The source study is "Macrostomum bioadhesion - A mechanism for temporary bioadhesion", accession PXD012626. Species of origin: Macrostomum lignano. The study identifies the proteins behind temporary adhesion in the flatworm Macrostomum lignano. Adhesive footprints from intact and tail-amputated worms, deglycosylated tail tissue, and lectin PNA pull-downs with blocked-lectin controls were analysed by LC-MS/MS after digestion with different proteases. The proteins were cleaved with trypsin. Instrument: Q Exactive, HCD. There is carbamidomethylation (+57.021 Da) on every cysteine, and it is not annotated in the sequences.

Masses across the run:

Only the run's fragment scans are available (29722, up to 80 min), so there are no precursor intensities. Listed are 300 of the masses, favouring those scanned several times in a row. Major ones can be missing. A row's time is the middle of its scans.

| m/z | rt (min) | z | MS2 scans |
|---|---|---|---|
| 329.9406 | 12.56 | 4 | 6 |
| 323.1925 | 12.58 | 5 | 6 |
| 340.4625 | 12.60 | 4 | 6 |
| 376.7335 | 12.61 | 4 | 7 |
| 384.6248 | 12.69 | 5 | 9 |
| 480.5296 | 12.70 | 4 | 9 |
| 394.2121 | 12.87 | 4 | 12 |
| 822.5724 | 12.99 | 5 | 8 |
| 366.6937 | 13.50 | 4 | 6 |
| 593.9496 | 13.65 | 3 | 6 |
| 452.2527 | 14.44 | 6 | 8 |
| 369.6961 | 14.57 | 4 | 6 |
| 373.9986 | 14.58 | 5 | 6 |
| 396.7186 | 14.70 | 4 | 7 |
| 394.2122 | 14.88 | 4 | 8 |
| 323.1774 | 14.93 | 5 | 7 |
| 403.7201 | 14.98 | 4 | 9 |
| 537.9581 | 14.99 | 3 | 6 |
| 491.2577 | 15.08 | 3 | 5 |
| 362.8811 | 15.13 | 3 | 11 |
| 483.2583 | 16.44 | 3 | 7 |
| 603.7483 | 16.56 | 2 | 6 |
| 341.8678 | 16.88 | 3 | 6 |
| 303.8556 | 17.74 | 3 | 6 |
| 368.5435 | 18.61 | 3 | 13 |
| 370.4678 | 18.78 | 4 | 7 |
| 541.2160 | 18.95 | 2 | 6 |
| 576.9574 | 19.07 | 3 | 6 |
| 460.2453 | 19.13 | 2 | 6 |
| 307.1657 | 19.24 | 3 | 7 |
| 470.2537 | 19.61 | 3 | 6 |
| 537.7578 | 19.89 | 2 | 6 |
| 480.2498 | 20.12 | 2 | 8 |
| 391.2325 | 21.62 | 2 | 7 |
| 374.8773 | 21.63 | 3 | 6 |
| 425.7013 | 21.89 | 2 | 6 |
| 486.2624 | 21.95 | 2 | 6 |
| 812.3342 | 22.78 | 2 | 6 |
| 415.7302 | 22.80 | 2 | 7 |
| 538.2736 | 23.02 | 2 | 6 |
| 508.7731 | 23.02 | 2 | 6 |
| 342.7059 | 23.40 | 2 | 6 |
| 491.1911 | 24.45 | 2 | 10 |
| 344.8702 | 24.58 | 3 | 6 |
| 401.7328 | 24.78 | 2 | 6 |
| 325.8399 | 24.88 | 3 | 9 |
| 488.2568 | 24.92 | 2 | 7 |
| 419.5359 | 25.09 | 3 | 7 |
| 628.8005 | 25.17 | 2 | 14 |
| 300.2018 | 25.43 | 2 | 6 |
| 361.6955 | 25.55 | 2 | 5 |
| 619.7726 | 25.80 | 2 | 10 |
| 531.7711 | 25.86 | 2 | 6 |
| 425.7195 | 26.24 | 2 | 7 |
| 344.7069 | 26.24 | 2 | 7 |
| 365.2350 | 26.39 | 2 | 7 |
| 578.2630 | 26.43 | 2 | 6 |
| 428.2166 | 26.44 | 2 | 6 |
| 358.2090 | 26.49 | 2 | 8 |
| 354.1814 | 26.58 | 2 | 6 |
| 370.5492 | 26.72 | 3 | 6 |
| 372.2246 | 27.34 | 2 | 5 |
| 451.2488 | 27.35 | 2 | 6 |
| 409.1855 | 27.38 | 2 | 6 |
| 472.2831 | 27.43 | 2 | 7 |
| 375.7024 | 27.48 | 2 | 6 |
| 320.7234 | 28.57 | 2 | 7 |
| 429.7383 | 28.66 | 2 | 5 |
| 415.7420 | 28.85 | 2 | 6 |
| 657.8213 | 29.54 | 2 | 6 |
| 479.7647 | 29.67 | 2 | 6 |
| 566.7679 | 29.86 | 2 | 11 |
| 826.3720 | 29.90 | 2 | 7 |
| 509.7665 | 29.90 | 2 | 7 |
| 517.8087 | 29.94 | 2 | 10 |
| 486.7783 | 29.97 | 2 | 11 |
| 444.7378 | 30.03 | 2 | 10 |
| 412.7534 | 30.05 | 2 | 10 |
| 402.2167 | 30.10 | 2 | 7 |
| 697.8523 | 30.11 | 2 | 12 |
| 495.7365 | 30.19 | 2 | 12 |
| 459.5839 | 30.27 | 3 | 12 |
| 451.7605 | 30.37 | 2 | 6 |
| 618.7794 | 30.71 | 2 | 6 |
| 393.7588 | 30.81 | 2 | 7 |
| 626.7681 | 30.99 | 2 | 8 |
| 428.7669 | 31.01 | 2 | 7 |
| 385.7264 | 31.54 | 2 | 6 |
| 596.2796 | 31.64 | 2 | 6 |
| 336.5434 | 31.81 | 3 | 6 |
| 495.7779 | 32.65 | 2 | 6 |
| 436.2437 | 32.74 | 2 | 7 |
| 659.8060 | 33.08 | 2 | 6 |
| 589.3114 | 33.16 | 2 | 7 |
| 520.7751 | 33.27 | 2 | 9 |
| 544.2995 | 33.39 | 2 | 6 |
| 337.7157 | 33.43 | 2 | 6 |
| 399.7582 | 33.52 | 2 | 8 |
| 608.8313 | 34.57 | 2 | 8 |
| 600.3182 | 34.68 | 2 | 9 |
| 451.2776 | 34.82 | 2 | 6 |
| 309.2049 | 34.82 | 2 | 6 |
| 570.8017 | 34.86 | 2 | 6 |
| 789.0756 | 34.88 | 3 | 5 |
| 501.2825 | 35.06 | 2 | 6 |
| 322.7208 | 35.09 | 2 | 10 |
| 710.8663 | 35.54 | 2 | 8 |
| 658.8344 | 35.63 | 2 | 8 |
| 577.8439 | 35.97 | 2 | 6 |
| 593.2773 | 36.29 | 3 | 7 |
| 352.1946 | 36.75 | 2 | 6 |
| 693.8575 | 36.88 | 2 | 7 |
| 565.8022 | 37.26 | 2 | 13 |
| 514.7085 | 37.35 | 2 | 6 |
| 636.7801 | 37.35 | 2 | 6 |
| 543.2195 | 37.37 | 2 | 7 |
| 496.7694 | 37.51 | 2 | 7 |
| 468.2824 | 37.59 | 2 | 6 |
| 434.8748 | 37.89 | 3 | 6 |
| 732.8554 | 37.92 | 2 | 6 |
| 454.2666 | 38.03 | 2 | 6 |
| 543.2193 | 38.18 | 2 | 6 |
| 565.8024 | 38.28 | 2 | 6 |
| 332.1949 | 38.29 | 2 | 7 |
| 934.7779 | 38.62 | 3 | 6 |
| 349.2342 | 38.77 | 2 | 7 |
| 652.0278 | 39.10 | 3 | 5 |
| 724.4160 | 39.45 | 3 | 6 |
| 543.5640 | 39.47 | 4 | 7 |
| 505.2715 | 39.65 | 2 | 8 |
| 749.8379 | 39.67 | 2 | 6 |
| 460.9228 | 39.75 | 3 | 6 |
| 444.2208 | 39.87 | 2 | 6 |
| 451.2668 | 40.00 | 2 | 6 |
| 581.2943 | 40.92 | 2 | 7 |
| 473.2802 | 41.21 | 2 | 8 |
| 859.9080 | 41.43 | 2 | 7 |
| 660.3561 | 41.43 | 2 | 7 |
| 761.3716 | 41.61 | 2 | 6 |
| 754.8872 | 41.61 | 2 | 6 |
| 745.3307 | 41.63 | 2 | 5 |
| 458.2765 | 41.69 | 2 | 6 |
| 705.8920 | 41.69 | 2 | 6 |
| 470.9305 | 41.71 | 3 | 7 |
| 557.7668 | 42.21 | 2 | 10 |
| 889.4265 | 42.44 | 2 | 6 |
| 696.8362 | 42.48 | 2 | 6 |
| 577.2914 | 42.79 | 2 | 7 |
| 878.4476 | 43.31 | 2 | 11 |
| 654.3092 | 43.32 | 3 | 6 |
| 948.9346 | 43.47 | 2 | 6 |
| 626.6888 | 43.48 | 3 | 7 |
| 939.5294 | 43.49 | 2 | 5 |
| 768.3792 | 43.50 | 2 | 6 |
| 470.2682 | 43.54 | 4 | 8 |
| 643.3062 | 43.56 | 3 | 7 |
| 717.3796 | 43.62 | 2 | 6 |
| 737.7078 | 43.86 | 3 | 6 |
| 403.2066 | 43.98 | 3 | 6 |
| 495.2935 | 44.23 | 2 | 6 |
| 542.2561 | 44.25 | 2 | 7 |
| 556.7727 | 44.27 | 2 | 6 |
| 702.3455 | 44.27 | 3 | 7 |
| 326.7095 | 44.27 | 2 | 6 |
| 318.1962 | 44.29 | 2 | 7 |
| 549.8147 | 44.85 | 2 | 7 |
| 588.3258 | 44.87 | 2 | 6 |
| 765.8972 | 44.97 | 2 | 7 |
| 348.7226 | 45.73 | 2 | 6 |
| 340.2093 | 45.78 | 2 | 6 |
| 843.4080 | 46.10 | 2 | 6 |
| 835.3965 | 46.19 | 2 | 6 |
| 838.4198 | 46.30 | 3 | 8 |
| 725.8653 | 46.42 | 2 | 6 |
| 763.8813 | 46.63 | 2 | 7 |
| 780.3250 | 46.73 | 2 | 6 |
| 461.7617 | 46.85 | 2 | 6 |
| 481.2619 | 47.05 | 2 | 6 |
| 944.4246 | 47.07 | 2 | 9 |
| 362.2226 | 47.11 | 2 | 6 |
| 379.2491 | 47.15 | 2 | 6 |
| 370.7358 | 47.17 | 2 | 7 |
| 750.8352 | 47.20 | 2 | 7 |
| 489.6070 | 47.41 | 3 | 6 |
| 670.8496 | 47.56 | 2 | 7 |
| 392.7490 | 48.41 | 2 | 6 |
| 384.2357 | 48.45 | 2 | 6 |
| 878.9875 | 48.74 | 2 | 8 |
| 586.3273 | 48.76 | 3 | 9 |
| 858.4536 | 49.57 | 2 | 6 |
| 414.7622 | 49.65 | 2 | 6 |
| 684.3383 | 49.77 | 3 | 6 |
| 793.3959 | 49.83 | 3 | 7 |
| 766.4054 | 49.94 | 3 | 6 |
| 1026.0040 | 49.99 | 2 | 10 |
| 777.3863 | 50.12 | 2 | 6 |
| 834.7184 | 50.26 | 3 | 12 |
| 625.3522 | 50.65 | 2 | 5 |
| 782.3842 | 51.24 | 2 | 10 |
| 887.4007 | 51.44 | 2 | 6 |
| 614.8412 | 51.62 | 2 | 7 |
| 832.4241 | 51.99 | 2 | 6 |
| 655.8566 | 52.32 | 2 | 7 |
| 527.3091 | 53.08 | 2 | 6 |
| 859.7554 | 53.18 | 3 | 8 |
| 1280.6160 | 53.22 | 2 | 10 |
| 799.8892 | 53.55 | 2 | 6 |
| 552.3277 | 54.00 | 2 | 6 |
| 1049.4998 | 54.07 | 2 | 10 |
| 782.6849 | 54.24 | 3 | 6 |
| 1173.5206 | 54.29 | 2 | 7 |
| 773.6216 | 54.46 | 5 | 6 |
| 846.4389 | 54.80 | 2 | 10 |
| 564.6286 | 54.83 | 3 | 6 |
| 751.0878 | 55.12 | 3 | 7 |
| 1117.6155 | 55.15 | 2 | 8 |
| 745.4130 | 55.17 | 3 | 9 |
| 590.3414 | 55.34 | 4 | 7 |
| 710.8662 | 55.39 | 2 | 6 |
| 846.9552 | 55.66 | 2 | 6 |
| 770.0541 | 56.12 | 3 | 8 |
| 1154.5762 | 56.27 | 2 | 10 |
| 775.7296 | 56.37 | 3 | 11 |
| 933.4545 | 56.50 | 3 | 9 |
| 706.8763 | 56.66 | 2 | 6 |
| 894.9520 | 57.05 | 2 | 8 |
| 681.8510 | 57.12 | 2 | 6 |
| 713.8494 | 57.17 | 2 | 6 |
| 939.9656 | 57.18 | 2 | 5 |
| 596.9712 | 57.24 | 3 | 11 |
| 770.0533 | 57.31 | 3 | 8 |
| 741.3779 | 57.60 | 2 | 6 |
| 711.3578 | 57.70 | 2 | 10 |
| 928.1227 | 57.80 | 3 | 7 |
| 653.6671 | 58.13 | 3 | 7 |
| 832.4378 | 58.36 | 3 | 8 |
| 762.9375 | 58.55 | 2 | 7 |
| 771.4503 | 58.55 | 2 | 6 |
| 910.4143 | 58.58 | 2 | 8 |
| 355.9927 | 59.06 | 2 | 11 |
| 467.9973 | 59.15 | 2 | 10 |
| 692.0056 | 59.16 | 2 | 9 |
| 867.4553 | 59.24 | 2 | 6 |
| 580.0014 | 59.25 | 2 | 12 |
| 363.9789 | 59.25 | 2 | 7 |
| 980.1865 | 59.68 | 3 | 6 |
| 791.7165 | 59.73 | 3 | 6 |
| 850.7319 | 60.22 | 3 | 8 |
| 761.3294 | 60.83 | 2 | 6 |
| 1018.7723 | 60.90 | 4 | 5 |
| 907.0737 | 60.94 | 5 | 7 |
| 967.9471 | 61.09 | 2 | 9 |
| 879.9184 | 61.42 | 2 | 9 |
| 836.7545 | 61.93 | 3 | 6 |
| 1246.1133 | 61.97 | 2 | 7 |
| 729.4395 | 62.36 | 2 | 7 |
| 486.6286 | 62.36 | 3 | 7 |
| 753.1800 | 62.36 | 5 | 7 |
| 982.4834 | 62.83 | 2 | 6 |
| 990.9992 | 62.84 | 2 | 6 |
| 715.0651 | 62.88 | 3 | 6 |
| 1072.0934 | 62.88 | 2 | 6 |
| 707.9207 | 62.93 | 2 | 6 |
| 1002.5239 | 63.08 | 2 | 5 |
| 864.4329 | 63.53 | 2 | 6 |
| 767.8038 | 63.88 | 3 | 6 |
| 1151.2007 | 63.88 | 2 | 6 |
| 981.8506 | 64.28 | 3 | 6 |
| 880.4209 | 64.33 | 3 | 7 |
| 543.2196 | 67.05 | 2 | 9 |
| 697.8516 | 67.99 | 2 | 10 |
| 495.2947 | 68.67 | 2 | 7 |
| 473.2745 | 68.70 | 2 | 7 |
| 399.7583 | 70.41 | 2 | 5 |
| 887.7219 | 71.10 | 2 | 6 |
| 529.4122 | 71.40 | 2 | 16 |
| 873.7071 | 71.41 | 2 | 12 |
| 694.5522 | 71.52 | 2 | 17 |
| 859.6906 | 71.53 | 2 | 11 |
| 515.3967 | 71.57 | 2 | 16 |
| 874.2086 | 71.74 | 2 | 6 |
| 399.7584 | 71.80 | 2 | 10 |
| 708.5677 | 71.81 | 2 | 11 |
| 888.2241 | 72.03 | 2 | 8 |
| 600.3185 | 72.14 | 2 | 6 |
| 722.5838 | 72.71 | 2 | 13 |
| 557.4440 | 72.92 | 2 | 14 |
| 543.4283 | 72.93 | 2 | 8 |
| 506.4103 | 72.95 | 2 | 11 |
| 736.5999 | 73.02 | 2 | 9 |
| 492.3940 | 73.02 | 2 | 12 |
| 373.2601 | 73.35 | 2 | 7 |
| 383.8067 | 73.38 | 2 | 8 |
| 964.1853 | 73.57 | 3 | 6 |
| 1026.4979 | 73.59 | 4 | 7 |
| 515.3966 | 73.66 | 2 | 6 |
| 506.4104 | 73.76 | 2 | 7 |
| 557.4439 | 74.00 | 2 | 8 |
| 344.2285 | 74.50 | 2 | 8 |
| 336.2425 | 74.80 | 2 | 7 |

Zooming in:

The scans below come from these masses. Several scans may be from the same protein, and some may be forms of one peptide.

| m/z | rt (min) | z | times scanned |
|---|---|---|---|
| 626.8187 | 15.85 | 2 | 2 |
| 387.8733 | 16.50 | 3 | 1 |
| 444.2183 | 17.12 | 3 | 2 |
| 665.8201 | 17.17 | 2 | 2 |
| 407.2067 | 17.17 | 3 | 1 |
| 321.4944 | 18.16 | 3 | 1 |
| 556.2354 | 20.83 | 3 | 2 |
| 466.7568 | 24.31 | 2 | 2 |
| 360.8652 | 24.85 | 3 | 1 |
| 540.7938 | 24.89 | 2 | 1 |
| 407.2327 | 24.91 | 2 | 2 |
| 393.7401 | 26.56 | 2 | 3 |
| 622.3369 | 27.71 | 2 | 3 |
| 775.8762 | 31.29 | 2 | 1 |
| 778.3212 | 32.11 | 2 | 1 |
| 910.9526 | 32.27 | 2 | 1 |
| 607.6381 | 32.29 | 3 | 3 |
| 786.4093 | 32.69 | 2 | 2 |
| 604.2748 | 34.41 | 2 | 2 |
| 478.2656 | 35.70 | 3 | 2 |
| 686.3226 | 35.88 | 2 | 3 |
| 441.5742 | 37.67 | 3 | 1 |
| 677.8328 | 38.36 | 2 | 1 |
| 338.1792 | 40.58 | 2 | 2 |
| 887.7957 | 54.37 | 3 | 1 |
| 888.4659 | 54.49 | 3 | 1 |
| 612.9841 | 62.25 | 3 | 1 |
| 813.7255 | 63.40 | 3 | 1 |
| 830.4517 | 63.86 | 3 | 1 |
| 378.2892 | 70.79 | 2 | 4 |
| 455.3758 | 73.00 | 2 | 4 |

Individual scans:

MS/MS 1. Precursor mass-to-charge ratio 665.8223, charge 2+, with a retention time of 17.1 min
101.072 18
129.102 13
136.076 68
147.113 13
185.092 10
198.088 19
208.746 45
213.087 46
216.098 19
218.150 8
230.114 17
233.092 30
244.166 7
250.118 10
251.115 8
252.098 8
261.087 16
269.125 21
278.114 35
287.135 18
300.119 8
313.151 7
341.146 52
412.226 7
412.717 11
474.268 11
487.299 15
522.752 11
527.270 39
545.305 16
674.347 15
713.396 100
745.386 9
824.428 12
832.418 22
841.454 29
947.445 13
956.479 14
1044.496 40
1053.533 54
Fragment ions:
- 147.113: y1
- 244.166: y2
- 487.299: y4
- 713.396: y6
- 841.454: y7
- 956.479: y8
- 1053.533: y9
- 527.270: y9 2+
- 278.114: b2
- 129.102: y1-H2O
- 824.428: y7-NH3
- 412.226: y7-H2O 2+
- 412.717: y7-NH3 2+
- 261.087: b2-NH3
- 250.118: a2
- 185.092: internal PD-CO
- 213.087: internal PD
- 341.146: internal PDQ
- 101.072: Imm-Q
- 136.076: Imm-Y
Match: YNPDQPESRPK
P(correct): 0.99
Further peaks fit a co-eluting peptide: QSAPDSAEAGGAAAK (2+, m/z 665.82): b2 216.098, y2 218.150, b3 287.135, y6 474.268, y7 545.305, y8 674.347, y9 745.386, y10 832.418, y11 947.445, y12 1044.496

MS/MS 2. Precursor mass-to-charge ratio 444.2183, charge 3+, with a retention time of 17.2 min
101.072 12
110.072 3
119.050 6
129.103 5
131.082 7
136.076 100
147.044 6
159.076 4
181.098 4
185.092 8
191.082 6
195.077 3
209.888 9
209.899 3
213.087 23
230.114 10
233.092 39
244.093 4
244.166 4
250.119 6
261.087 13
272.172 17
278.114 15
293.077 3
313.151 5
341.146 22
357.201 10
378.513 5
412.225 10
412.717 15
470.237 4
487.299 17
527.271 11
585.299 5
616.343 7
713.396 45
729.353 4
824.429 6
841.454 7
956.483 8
The same neutral mass as scan 1, in a different charge state and at about the same time. The peaks in common include scan 1's b2, y2, y4, y6, y7, y8 and y9 2+.
Fragment ions:
- 244.166: y2
- 487.299: y4
- 616.343: y5
- 713.396: y6
- 357.201: y6 2+
- 841.454: y7
- 956.483: y8
- 527.271: y9 2+
- 278.114: b2
- 129.103: y1-H2O
- 824.429: y7-NH3
- 412.225: y7-H2O 2+
- 412.717: y7-NH3 2+
- 261.087: b2-NH3
- 250.119: a2
- 185.092: internal PD-CO
- 213.087: internal PD
- 244.093: internal DQ
- 341.146: internal PDQ
- 470.237: internal PESR
- 101.072: Imm-Q
- 136.076: Imm-Y
Match: YNPDQPESRPK
P(correct): 0.99

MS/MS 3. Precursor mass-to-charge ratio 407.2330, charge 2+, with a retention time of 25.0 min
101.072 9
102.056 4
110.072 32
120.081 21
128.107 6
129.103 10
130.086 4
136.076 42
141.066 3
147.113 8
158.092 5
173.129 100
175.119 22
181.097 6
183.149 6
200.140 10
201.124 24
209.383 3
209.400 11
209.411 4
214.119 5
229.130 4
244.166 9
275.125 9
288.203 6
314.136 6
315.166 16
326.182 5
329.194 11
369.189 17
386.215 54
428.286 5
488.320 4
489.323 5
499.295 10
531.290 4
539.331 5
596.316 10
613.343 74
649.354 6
Fragment ions:
- 175.119: y1
- 499.295: y5
- 613.343: y7
- 201.124: b2
- 315.166: b4
- 158.092: y1-NH3
- 596.316: y7-NH3
- 173.129: a2
Match: SLGGAPVGR
P(correct): 0.30

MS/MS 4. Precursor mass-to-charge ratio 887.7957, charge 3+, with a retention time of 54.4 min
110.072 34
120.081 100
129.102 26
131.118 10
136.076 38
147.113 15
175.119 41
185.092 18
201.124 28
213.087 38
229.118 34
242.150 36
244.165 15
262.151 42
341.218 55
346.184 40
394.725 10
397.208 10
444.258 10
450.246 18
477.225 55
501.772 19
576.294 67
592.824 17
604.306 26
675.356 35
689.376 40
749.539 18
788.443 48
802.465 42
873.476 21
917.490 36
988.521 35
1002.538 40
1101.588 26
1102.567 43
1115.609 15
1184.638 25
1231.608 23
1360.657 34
Fragment ions:
- 175.119: y1
- 346.184: y3
- 477.225: y4
- 576.294: y5
- 689.376: y6
- 802.465: y7
- 917.490: y8
- 988.521: y9
- 1102.567: y10
- 1231.608: y11
- 1360.657: y12
- 450.246: b5
- 675.356: b8
- 788.443: b9
- 394.725: b9 2+
- 444.258: b10 2+
- 1002.538: b11
- 501.772: b11 2+
- 1115.609: b12
- 1184.638: b13-H2O
- 592.824: b13-H2O 2+
- 201.124: internal LS
- 229.118: internal DL
- 110.072: Imm-H
Match: IAHGAGPALVDLSVEENADLIVMGNR
P(correct): 0.99

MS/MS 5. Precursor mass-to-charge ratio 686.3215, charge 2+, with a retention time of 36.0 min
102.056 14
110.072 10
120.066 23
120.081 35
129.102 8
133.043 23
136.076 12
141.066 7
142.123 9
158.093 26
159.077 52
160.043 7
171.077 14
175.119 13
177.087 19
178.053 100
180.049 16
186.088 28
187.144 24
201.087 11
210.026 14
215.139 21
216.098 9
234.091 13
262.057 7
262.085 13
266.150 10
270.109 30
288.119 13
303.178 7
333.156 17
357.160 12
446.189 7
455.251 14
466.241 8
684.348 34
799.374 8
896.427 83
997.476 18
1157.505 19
Fragment ions:
- 175.119: y1
- 303.178: y3
- 466.241: y4
- 684.348: y6
- 799.374: y7
- 896.427: y8
- 997.476: y9
- 1157.505: y10
- 215.139: b2
- 158.093: y1-NH3
- 357.160: b3-H2O
- 187.144: a2
- 120.081: Imm-F
- 133.043: Imm-C(cam)
- 136.076: Imm-Y
Match: LTCTPDFAYGAR
P(correct): 0.99

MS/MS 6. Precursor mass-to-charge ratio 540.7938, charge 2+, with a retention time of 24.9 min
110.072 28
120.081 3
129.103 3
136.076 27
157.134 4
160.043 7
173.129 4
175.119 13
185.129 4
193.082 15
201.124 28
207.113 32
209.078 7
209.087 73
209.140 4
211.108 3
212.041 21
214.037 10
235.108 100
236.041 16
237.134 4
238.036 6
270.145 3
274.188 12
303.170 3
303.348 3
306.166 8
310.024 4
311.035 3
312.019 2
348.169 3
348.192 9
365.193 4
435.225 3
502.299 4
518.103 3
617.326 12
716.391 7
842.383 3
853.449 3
Fragment ions:
- 175.119: y1
- 274.188: y2
- 502.299: y4
- 617.326: y5
- 716.391: y6
- 853.449: y7
- 365.193: b3
- 211.108: b2-NH3
- 348.169: b3-NH3
- 110.072: Imm-H
Match: LNHVDVEVR
P(correct): 0.99

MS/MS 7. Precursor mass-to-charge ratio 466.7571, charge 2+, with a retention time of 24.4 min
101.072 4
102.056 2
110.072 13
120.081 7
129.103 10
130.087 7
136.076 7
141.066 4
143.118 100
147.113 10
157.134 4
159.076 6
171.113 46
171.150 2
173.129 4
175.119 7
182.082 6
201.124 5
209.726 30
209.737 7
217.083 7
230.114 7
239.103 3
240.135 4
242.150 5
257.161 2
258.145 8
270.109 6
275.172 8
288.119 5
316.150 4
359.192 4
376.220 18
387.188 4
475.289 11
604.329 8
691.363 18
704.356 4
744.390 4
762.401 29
Fragment ions:
- 147.113: y1
- 275.172: y2
- 376.220: y3
- 475.289: y4
- 604.329: y5
- 691.363: y6
- 762.401: y7
- 171.113: b2
- 242.150: b3
- 129.103: y1-H2O
- 130.087: y1-NH3
- 257.161: y2-H2O
- 258.145: y2-NH3
- 359.192: y3-NH3
- 744.390: y7-H2O
- 143.118: a2
- 141.066: internal AS-H2O
- 159.076: internal AS
- 173.129: internal VT-CO
- 201.124: internal VT
- 217.083: internal SE
- 230.114: internal TQ
- 270.109: internal ASE-H2O
- 288.119: internal ASE
- 316.150: internal SEV
- 387.188: internal ASEV
- 101.072: Imm-Q
- 102.056: Imm-E
Match: GLASEVTQK
P(correct): 0.99

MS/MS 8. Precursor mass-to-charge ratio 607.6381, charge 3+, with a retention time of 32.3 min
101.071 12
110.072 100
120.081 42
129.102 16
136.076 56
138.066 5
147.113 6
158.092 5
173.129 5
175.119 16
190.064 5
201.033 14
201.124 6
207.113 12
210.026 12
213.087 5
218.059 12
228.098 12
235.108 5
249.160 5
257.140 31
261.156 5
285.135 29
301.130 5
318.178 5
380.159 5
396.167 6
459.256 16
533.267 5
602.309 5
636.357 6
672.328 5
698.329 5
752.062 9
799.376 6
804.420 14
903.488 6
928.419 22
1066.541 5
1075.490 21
Fragment ions:
- 147.113: y1
- 261.156: y2
- 318.178: y3
- 533.267: y5
- 804.420: y8
- 903.488: y9
- 602.309: y11 2+
- 218.059: b2
- 129.102: y1-H2O
- 190.064: a2
- 110.072: Imm-H
- 136.076: Imm-Y
Match: GCTVTVHYVGTLTNGNK
P(correct): 0.99

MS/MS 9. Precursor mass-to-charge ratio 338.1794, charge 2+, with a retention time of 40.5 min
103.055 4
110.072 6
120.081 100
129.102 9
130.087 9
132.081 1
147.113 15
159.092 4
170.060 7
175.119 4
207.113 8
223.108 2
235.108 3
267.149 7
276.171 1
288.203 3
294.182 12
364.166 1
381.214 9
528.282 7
Fragment ions: -
Match: unknown

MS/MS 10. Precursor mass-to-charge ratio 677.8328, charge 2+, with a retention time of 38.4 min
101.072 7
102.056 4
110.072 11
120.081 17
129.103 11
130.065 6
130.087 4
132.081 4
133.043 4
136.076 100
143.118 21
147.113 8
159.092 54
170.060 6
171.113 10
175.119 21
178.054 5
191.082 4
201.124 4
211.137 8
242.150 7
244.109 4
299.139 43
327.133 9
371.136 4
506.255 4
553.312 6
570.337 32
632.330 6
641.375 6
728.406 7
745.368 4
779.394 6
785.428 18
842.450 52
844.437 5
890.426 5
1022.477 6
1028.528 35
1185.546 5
Fragment ions:
- 175.119: y1
- 570.337: y5
- 641.375: y6
- 728.406: y7
- 785.428: y8
- 842.450: y9
- 1028.528: y10
- 327.133: b2
- 553.312: y5-NH3
- 506.255: y10-NH3 2+
- 299.139: a2
- 242.150: internal IQ
- 244.109: internal WG
- 101.072: Imm-Q
- 136.076: Imm-Y
- 159.092: Imm-W
Match: YYWGGSAPGIQR
P(correct): 0.99
Further peaks fit a co-eluting peptide: AVYDQFGEEGLK (2+, m/z 678.33): y1 147.113, b2 171.113, y6 632.330, y7 779.394, y9 1022.477, y10 1185.546

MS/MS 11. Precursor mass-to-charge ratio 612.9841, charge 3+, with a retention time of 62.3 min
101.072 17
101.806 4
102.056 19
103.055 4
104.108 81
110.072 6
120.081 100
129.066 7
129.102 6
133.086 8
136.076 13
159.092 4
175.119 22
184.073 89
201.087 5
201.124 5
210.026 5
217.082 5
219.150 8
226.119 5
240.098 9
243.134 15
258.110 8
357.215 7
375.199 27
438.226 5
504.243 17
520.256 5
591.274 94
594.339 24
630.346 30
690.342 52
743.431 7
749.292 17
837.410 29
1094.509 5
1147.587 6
Fragment ions:
- 175.119: y1
- 375.199: y3
- 504.243: y4
- 591.274: y5
- 690.342: y6
- 837.410: y7
- 1094.509: y9
- 357.215: b3
- 630.346: b6
- 743.431: b7
- 226.119: b2-H2O
- 201.087: internal EA
- 201.124: internal LS
- 217.082: internal SE
- 240.098: internal EQ-H2O
- 243.134: internal LE
- 258.110: internal EQ
- 101.072: Imm-Q
- 102.056: Imm-E
- 120.081: Imm-F
Match: DKLSSVLEQFVSEAER
P(correct): 0.99

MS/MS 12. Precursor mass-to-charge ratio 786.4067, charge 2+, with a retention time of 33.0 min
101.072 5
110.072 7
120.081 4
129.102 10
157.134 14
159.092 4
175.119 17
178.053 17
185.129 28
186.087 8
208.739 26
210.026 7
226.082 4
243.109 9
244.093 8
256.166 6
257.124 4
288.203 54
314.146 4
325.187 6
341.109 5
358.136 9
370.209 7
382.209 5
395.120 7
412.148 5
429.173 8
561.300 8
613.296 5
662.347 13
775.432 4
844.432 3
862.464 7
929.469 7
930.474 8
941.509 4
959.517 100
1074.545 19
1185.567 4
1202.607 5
Fragment ions:
- 175.119: y1
- 288.203: y2
- 561.300: y5
- 662.347: y6
- 775.432: y7
- 862.464: y8
- 959.517: y9
- 1074.545: y10
- 1202.607: y11
- 185.129: b2
- 256.166: b3
- 370.209: b4
- 613.296: b6
- 941.509: y9-H2O
- 1185.567: y11-NH3
- 157.134: a2
- 186.087: internal AN
- 243.109: internal NQ
- 244.093: internal QD
- 257.124: internal AAN
- 314.146: internal ANQ
- 358.136: internal NQD
- 429.173: internal ANQD
- 101.072: Imm-Q
Match: LAANQDPSLTSADIR
P(correct): 0.99

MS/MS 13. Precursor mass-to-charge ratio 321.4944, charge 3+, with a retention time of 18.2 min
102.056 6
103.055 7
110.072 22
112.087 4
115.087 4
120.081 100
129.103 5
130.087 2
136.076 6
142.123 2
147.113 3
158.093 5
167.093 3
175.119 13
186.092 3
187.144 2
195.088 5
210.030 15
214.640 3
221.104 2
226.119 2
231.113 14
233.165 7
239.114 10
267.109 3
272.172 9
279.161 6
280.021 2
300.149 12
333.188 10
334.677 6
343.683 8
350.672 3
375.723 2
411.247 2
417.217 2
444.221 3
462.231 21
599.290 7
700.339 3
Fragment ions:
- 175.119: y1
- 272.172: y2
- 214.640: y3 2+
- 279.161: y4 2+
- 343.683: y5 2+
- 417.217: y6 2+
- 158.093: y1-NH3
- 411.247: y3-NH3
- 334.677: y5-H2O 2+
- 102.056: a1
- 112.087: Imm-R-NH3
- 120.081: Imm-F
Match: EFEERPR
P(correct): 0.99

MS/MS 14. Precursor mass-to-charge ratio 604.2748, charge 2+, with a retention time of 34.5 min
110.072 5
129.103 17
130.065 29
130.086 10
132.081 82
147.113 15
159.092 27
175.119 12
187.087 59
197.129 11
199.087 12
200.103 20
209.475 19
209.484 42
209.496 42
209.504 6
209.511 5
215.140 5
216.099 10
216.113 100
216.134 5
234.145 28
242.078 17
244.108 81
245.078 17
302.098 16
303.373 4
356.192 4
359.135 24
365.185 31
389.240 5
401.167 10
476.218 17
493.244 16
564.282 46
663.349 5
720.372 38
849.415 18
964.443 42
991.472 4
Fragment ions:
- 147.113: y1
- 234.145: y2
- 365.185: y3
- 493.244: y4
- 564.282: y5
- 663.349: y6
- 720.372: y7
- 849.415: y8
- 964.443: y9
- 244.108: b2
- 359.135: b3
- 129.103: y1-H2O
- 130.086: y1-NH3
- 216.134: y2-H2O
- 476.218: y4-NH3
- 216.113: a2
- 200.103: internal AQ
- 245.078: internal DE
- 302.098: internal DEG
- 356.192: internal GVAQ
- 401.167: internal DEGV
- 159.092: Imm-W
Match: GWDEGVAQMSK
P(correct): 0.99

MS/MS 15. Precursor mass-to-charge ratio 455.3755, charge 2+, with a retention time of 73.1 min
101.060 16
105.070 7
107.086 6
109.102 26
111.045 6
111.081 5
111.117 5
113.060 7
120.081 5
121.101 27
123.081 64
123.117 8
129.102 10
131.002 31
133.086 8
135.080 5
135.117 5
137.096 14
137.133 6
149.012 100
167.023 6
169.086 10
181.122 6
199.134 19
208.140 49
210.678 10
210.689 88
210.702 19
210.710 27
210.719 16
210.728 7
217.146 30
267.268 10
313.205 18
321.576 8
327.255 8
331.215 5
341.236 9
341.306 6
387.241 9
Fragment ions: -
Match: no confident match

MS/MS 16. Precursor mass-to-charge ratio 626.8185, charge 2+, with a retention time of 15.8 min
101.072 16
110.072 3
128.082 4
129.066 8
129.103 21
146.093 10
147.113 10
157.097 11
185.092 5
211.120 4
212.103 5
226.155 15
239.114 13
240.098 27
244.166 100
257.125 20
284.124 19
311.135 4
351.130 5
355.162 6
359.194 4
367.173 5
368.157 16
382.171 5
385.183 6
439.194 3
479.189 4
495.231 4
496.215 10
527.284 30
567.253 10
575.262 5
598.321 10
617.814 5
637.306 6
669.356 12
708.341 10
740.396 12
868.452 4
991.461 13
Fragment ions:
- 147.113: y1
- 244.166: y2
- 359.194: y3
- 527.284: y5
- 598.321: y6
- 669.356: y7
- 740.396: y8
- 868.452: y9
- 257.125: b2
- 385.183: b3
- 129.103: y1-H2O
- 226.155: y2-H2O
- 239.114: b2-H2O
- 240.098: b2-NH3
- 367.173: b3-H2O
- 368.157: b3-NH3
- 495.231: b4-H2O
- 496.215: b4-NH3
- 567.253: b5-NH3
- 637.306: b6-H2O
- 708.341: b7-H2O
- 991.461: b10-H2O
- 101.072: a1
- 617.814: precursor-H2O 2+
- 284.124: internal PAD
- 355.162: internal APAD
Match: QQQQAAAPADPK
P(correct): 0.99

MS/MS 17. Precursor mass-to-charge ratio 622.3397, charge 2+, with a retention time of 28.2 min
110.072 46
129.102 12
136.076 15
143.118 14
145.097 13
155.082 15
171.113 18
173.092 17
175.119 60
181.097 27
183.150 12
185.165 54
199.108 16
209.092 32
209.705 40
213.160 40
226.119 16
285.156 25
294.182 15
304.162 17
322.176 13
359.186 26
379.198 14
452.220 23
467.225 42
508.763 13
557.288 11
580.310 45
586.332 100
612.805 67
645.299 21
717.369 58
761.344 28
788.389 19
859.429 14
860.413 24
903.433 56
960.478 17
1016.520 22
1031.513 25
Fragment ions:
- 175.119: y1
- 586.332: y6
- 788.389: y8
- 859.429: y9
- 960.478: y10
- 1031.513: y11
- 213.160: b2
- 285.156: y6-NH3 2+
- 185.165: a2
Match: VLATASDPSLGGR
P(correct): 0.85
Further peaks fit a co-eluting peptide: EPIGEHLYER (2+, m/z 621.81): y2 304.162, y3 467.225, y4 580.310, y5 717.369, y7 903.433, y8 1016.520

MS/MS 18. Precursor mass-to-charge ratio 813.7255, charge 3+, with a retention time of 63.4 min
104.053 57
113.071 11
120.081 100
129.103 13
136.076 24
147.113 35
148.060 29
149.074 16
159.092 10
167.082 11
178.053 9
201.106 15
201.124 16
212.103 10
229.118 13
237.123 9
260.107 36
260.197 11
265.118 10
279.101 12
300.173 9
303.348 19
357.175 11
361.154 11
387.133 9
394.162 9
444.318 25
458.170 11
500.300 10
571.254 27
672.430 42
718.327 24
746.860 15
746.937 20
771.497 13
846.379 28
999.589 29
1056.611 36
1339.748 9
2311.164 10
Fragment ions:
- 147.113: y1
- 260.197: y2
- 444.318: y4
- 672.430: y6
- 771.497: y7
- 999.589: y9
- 500.300: y9 2+
- 1056.611: y10
- 260.107: b2
- 361.154: b3
- 129.103: y1-H2O
- 201.124: internal ID-CO
- 229.118: internal ID
- 237.123: internal TY-CO
- 265.118: internal TY
- 394.162: internal TYE
- 104.053: Imm-M
- 136.076: Imm-Y
Match: MQTYEIDLNDCGPMVLDALIK
P(correct): 0.90

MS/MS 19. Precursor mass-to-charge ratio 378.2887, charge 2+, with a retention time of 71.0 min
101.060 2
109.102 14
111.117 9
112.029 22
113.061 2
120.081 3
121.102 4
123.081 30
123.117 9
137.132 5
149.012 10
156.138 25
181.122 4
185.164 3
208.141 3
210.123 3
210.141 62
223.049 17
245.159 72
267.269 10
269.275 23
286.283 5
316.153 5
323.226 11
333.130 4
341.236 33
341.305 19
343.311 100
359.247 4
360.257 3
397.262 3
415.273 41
Fragment ions: -
Match: no peptide assigned

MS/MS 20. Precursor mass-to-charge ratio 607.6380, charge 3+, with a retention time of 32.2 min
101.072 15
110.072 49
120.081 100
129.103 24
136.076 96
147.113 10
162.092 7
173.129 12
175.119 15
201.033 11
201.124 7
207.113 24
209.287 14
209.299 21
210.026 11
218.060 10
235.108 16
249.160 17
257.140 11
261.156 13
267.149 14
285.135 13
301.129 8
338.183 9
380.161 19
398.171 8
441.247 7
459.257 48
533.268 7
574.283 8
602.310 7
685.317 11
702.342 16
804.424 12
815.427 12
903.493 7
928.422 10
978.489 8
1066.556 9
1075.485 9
The same precursor as scan 8 and at about the same time. Recurring here: that scan's b2, y1, y2, y5, y8, y9 and y11 2+.
Fragment ions:
- 147.113: y1
- 261.156: y2
- 533.268: y5
- 804.424: y8
- 903.493: y9
- 1066.556: y10
- 602.310: y11 2+
- 218.060: b2
- 129.103: y1-H2O
- 338.183: internal TVH
- 110.072: Imm-H
- 136.076: Imm-Y
Match: GCTVTVHYVGTLTNGNK
P(correct): 0.99

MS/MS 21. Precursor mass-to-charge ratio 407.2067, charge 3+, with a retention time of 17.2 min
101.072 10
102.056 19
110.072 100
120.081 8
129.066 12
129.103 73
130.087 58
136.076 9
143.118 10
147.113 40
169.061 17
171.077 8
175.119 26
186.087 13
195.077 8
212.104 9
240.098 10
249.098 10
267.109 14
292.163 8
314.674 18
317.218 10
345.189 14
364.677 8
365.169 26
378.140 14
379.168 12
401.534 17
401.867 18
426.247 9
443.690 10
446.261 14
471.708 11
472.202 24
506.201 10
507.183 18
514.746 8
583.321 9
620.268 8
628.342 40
Fragment ions:
- 147.113: y1
- 317.218: y3
- 446.261: y4
- 583.321: y5
- 292.163: y5 2+
- 129.103: y1-H2O
- 130.087: y1-NH3
- 240.098: b2-H2O
- 378.140: b3-NH3
- 506.201: b4-H2O
- 507.183: b4-NH3
- 620.268: b5-NH3
- 379.168: b6-NH3 2+
- 443.690: b7-NH3 2+
- 471.708: b8-H2O 2+
- 472.202: b8-NH3 2+
- 101.072: a1
- 401.534: precursor-NH3 3+
- 249.098: internal EH-H2O
- 267.109: internal EH
- 102.056: Imm-E
- 110.072: Imm-H
- 401.867: precursor-NH3 3+ isotope
Match: QEHELHEGIK
P(correct): 0.90

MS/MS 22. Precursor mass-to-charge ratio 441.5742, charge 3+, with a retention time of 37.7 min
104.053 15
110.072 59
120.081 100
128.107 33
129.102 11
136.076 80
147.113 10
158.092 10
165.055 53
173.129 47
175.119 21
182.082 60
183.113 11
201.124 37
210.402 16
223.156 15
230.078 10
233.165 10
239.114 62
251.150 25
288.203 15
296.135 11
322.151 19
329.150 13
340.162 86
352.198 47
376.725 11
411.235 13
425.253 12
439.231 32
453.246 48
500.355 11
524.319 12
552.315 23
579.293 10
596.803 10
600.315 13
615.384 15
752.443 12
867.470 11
Fragment ions:
- 175.119: y1
- 288.203: y2
- 500.355: y4
- 615.384: y5
- 752.443: y6
- 376.725: y6 2+
- 867.470: y7
- 158.092: y1-NH3
- 596.803: y10-NH3 2+
- 110.072: Imm-H
Match: INDLDHDLVLR
P(correct): 0.99

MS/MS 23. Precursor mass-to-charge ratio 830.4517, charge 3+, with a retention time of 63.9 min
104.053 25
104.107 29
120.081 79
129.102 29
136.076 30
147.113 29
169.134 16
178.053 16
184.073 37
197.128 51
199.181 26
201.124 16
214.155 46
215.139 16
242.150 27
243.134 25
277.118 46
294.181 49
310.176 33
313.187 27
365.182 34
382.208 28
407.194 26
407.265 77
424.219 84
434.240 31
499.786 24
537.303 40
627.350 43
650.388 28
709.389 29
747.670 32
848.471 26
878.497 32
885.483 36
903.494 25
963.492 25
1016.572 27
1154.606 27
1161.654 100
Fragment ions:
- 147.113: y1
- 310.176: y2
- 424.219: y3
- 537.303: y4
- 650.388: y5
- 878.497: y7
- 1154.606: y9
- 627.350: b6
- 129.102: y1-H2O
- 407.194: y3-NH3
- 294.181: internal PPV
- 407.265: internal PPVI
- 120.081: Imm-F
- 136.076: Imm-Y
Match: GYPPVIPPNSTLVFEVELINYK
P(correct): 0.90

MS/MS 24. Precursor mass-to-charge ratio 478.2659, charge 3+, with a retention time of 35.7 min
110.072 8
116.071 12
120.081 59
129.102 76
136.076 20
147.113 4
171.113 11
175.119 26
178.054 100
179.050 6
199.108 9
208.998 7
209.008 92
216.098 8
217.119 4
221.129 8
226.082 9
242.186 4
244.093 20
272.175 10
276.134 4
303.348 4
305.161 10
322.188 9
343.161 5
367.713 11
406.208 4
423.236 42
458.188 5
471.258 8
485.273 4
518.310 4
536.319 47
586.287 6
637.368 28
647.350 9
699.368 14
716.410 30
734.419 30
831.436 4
Fragment ions:
- 175.119: y1
- 322.188: y2
- 423.236: y3
- 536.319: y4
- 637.368: y5
- 734.419: y6
- 367.713: y6 2+
- 242.186: b2
- 485.273: b4
- 699.368: b6
- 305.161: y2-NH3
- 406.208: y3-NH3
- 518.310: y4-H2O
- 716.410: y6-H2O
- 831.436: y7-H2O
- 171.113: internal PT-CO
- 199.108: internal PT
- 216.098: internal NE-CO
- 226.082: internal NE-H2O
- 244.093: internal NE
- 343.161: internal NEV
- 458.188: internal NEVD
- 471.258: internal KNEV
- 120.081: Imm-F
Match: IKNEVDPTLTFR
P(correct): 0.99

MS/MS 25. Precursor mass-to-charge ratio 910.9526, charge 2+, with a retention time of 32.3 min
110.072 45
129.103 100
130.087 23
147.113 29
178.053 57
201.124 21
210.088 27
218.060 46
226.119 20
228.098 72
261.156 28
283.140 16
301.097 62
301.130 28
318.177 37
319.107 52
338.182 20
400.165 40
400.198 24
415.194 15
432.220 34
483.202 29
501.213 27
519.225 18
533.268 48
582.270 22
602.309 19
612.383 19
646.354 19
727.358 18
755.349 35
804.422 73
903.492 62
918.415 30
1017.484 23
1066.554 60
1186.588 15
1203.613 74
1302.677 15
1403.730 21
Same neutral mass as scan 20, at another charge and at about the same time. Shared peaks include that scan's b2, y1, y2, y5, y8, y9, y10 and y11 2+.
Fragment ions:
- 147.113: y1
- 261.156: y2
- 318.177: y3
- 432.220: y4
- 533.268: y5
- 646.354: y6
- 804.422: y8
- 903.492: y9
- 1066.554: y10
- 1203.613: y11
- 602.309: y11 2+
- 1302.677: y12
- 1403.730: y13
- 218.060: b2
- 319.107: b3
- 519.225: b5
- 755.349: b7
- 918.415: b8
- 1017.484: b9
- 129.103: y1-H2O
- 130.087: y1-NH3
- 415.194: y4-NH3
- 1186.588: y11-NH3
- 301.097: b3-H2O
- 400.165: b4-H2O
- 501.213: b5-H2O
- 727.358: a7
- 201.124: internal TV
- 301.130: internal HY
- 338.182: internal TVH
- 400.198: internal VHY
- 110.072: Imm-H
Match: GCTVTVHYVGTLTNGNK
P(correct): 0.99

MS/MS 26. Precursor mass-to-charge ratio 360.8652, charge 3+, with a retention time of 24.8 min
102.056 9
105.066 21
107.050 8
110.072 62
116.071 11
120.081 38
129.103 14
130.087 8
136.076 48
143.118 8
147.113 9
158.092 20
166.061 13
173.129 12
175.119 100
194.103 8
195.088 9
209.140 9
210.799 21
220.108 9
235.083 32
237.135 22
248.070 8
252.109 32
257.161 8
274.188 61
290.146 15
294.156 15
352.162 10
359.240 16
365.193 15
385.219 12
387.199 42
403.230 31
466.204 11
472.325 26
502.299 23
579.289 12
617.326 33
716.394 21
Same neutral mass as scan 6, at another charge and at about the same time. Shared peaks include that scan's b3, y1, y2, y4, y5 and y6.
Fragment ions:
- 175.119: y1
- 274.188: y2
- 403.230: y3
- 502.299: y4
- 617.326: y5
- 716.394: y6
- 365.193: b3
- 579.289: b5
- 290.146: b5 2+
- 158.092: y1-NH3
- 257.161: y2-NH3
- 385.219: y3-H2O
- 209.140: internal HV-CO
- 237.135: internal HV
- 252.109: internal NH
- 352.162: internal HVD
- 466.204: internal NHVD
- 102.056: Imm-E
- 110.072: Imm-H
Match: LNHVDVEVR
P(correct): 0.99

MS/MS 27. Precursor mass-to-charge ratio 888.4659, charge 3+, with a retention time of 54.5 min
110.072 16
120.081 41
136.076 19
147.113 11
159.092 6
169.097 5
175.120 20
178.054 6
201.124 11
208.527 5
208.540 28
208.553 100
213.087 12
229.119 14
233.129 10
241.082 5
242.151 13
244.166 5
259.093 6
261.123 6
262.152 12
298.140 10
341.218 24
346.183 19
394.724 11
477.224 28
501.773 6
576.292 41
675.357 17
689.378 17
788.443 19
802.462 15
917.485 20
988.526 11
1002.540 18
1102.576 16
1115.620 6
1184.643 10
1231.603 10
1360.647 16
Fragment ions:
- 175.120: y1
- 346.183: y3
- 477.224: y4
- 576.292: y5
- 689.378: y6
- 802.462: y7
- 917.485: y8
- 988.526: y9
- 1102.576: y10
- 1231.603: y11
- 1360.647: y12
- 675.357: b8
- 788.443: b9
- 394.724: b9 2+
- 1002.540: b11
- 501.773: b11 2+
- 1115.620: b12
- 1184.643: b13-H2O
- 169.097: internal PA
- 201.124: internal LS
- 229.119: internal DL
- 241.082: internal EE-H2O
- 259.093: internal EE
- 110.072: Imm-H
Match: IAHGAGPALVDLSVEENADLIVMGNR at M+2
P(correct): 0.99

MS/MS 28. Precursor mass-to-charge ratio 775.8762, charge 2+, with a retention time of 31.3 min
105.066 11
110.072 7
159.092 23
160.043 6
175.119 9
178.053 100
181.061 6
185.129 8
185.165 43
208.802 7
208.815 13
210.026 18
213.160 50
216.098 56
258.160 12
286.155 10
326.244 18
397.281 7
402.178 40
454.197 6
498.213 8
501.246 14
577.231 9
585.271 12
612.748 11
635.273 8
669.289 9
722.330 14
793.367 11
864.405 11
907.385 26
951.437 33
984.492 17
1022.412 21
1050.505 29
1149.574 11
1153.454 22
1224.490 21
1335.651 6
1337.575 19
Fragment ions:
- 175.119: y1
- 498.213: y3
- 635.273: y4
- 907.385: y7
- 454.197: y7 2+
- 1022.412: y8
- 1153.454: y9
- 577.231: y9 2+
- 1224.490: y10
- 612.748: y10 2+
- 1337.575: y11
- 669.289: y11 2+
- 213.160: b2
- 326.244: b3
- 397.281: b4
- 185.165: a2
- 110.072: Imm-H
Match: VILAMDGSQHCYR at M+1
P(correct): 0.90

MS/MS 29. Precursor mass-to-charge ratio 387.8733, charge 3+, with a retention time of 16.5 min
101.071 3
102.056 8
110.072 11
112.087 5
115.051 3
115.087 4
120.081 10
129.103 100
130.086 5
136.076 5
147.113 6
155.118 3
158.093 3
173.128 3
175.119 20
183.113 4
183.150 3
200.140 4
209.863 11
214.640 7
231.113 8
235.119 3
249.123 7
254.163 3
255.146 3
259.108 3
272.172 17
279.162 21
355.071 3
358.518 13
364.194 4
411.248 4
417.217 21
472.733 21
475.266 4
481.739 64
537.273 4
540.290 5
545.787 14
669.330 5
Against scan 13, this peptide measures about 199.14 Da heavier. The peaks in common include that scan's y1, y2, y3 2+, y4 2+ and y6 2+.
Fragment ions:
- 175.119: y1
- 272.172: y2
- 214.640: y3 2+
- 279.162: y4 2+
- 417.217: y6 2+
- 481.739: y7 2+
- 545.787: y8 2+
- 364.194: y8 3+
- 200.140: b2
- 158.093: y1-NH3
- 254.163: y2-H2O
- 255.146: y2-NH3
- 411.248: y3-NH3
- 540.290: y4-NH3
- 669.330: y5-NH3
- 472.733: y7-H2O 2+
- 537.273: y8-NH3 2+
- 183.113: b2-NH3
- 102.056: Imm-E
- 112.087: Imm-R-NH3
- 120.081: Imm-F
Match: AKEFEERPR
P(correct): 0.99

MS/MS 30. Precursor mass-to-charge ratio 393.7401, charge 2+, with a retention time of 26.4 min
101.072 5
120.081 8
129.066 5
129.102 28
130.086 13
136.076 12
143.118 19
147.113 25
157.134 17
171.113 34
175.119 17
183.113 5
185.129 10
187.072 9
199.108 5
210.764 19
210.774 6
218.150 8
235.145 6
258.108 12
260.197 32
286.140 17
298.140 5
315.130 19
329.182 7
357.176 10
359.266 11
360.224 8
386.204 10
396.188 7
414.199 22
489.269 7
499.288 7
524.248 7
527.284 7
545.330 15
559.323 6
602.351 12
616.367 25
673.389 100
Fragment ions:
- 147.113: y1
- 260.197: y2
- 359.266: y3
- 545.330: y5
- 616.367: y6
- 673.389: y7
- 171.113: b2
- 527.284: b6
- 129.102: y1-H2O
- 130.086: y1-NH3
- 143.118: a2
- 499.288: a6
- 101.072: internal GA-CO
- 129.066: internal GA
- 187.072: internal GE
- 258.108: internal AGE
- 286.140: internal GEV
- 315.130: internal GAGE
- 357.176: internal AGEV
Match: LGAGEVIK
P(correct): 0.99

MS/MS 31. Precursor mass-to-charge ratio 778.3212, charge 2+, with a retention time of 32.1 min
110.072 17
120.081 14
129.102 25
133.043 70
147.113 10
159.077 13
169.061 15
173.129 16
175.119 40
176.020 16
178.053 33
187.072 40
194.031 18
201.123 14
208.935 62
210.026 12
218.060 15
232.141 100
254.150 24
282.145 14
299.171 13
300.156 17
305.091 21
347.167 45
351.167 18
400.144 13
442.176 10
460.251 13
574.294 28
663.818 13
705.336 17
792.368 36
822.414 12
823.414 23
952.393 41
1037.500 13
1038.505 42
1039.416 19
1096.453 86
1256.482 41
Fragment ions:
- 175.119: y1
- 232.141: y2
- 347.167: y3
- 460.251: y4
- 574.294: y5
- 705.336: y6
- 792.368: y7
- 952.393: y8
- 1096.453: y10
- 1256.482: y11
- 187.072: b2
- 300.156: b3
- 169.061: b2-H2O
- 282.145: b3-H2O
- 442.176: b4-H2O
- 159.077: a2
- 218.060: internal CG
- 305.091: internal CGS
- 133.043: Imm-C(cam)
Match: EGICGSCSMNIDGR
P(correct): 0.99

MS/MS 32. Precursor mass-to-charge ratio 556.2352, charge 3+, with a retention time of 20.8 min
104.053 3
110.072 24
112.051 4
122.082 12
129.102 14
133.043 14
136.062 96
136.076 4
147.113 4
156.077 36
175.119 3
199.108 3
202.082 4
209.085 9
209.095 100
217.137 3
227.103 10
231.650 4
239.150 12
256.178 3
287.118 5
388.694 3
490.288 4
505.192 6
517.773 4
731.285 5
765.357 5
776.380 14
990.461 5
Fragment ions: -
Match: no peptide assigned

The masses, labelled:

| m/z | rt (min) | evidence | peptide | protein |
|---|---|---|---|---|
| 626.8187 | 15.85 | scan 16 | QQQQAAAPADPK | EF-hand domain-containing protein (A0A267GYJ0) |
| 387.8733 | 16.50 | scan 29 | AKEFEERPR | EF-hand domain-containing protein (A0A267GYJ0) |
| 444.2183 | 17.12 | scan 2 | YNPDQPESRPK | Uncharacterized protein (A0A267EX72) |
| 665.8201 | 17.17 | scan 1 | YNPDQPESRPK | Uncharacterized protein (A0A267EX72) |
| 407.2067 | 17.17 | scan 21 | QEHELHEGIK | DUF2382 domain-containing protein (A0A1I8GRP6) |
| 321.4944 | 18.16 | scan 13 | EFEERPR | EF-hand domain-containing protein (A0A267GYJ0) |
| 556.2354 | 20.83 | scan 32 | unassigned | - |
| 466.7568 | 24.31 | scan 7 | GLASEVTQK | Usp domain-containing protein (A0A1I8HD68) |
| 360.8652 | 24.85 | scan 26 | LNHVDVEVR | DUF2382 domain-containing protein (A0A1I8GRP6) |
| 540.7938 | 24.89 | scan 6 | LNHVDVEVR | DUF2382 domain-containing protein (A0A1I8GRP6) |
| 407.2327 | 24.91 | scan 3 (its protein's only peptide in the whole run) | SLGGAPVGR (only a guess) | Fibronectin type-III domain-containing protein (A0A1I8IRG2), if the peptide is right (rests on one peptide) |
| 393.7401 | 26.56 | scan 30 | LGAGEVIK | peptidylprolyl isomerase (A0A267F7U4) |
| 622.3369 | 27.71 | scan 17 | VLATASDPSLGGR | EF-hand domain-containing protein (A0A267GYJ0) |
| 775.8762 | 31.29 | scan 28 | VILAMDGSQHCYR at M+1 | Usp domain-containing protein (A0A1I8HD68) |
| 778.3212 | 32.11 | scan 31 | EGICGSCSMNIDGR | Uncharacterized protein (A0A267EX72) |
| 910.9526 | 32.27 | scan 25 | GCTVTVHYVGTLTNGNK | peptidylprolyl isomerase (A0A267F7U4) |
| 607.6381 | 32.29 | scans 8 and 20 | GCTVTVHYVGTLTNGNK | peptidylprolyl isomerase (A0A267F7U4) |
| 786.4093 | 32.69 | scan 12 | LAANQDPSLTSADIR | EF-hand domain-containing protein (A0A267GYJ0) |
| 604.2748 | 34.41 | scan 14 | GWDEGVAQMSK | peptidylprolyl isomerase (A0A267F7U4) |
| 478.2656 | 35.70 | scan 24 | IKNEVDPTLTFR | Uncharacterized protein (A0A267EX72) |
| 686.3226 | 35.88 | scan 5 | LTCTPDFAYGAR | peptidylprolyl isomerase (A0A267F7U4) |
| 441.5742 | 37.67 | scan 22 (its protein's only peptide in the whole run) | INDLDHDLVLR | IPPc domain-containing protein (A0A1I8GJ26) (rests on one peptide) |
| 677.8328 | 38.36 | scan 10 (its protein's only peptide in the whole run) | YYWGGSAPGIQR | EGF-like domain-containing protein (A0A267EEQ7) (rests on one peptide) |
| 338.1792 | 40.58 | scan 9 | unassigned | - |
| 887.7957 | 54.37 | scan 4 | IAHGAGPALVDLSVEENADLIVMGNR | Usp domain-containing protein (A0A1I8HD68) |
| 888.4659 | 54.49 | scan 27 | IAHGAGPALVDLSVEENADLIVMGNR at M+2 | Usp domain-containing protein (A0A1I8HD68) |
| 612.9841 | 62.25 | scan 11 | DKLSSVLEQFVSEAER | EF-hand domain-containing protein (A0A267GYJ0) |
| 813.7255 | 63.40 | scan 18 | MQTYEIDLNDCGPMVLDALIK | Uncharacterized protein (A0A267EX72) |
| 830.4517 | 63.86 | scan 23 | GYPPVIPPNSTLVFEVELINYK | peptidylprolyl isomerase (A0A267F7U4) |
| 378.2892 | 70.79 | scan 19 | unassigned | - |
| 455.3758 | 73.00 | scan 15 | unassigned | - |

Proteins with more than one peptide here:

- Scans 1, 2, 18, 24 and 31: 4 peptides of Uncharacterized protein (BOX15_Mlig009172g1, A0A267EX72). These scans cover residues 44-87 and 92-105 of its 284 residues.
- Scans 4, 7, 27 and 28: 3 peptides of Usp domain-containing protein (A0A1I8HD68). These scans cover residues 5-17, 69-77 and 93-118 of its 155 residues.
- Scans 5, 8, 14, 20, 23, 25 and 30: 5 peptides of peptidylprolyl isomerase (BOX15_Mlig028979g1, A0A267F7U4). These scans cover residues 20-36, 51-69 and 75-108 of its 108 residues.
- Scans 6, 21 and 26: 2 peptides of DUF2382 domain-containing protein (A0A1I8GRP6). These scans cover residues 78-87 and 92-100 of its 223 residues.
- Scans 11, 12, 13, 16, 17 and 29: 6 peptides of EF-hand domain-containing protein (BOX15_Mlig019152g1, A0A267GYJ0). These scans cover residues 224-236, 554-565, 632-647, 691-699 and 757-771 of its 856 residues.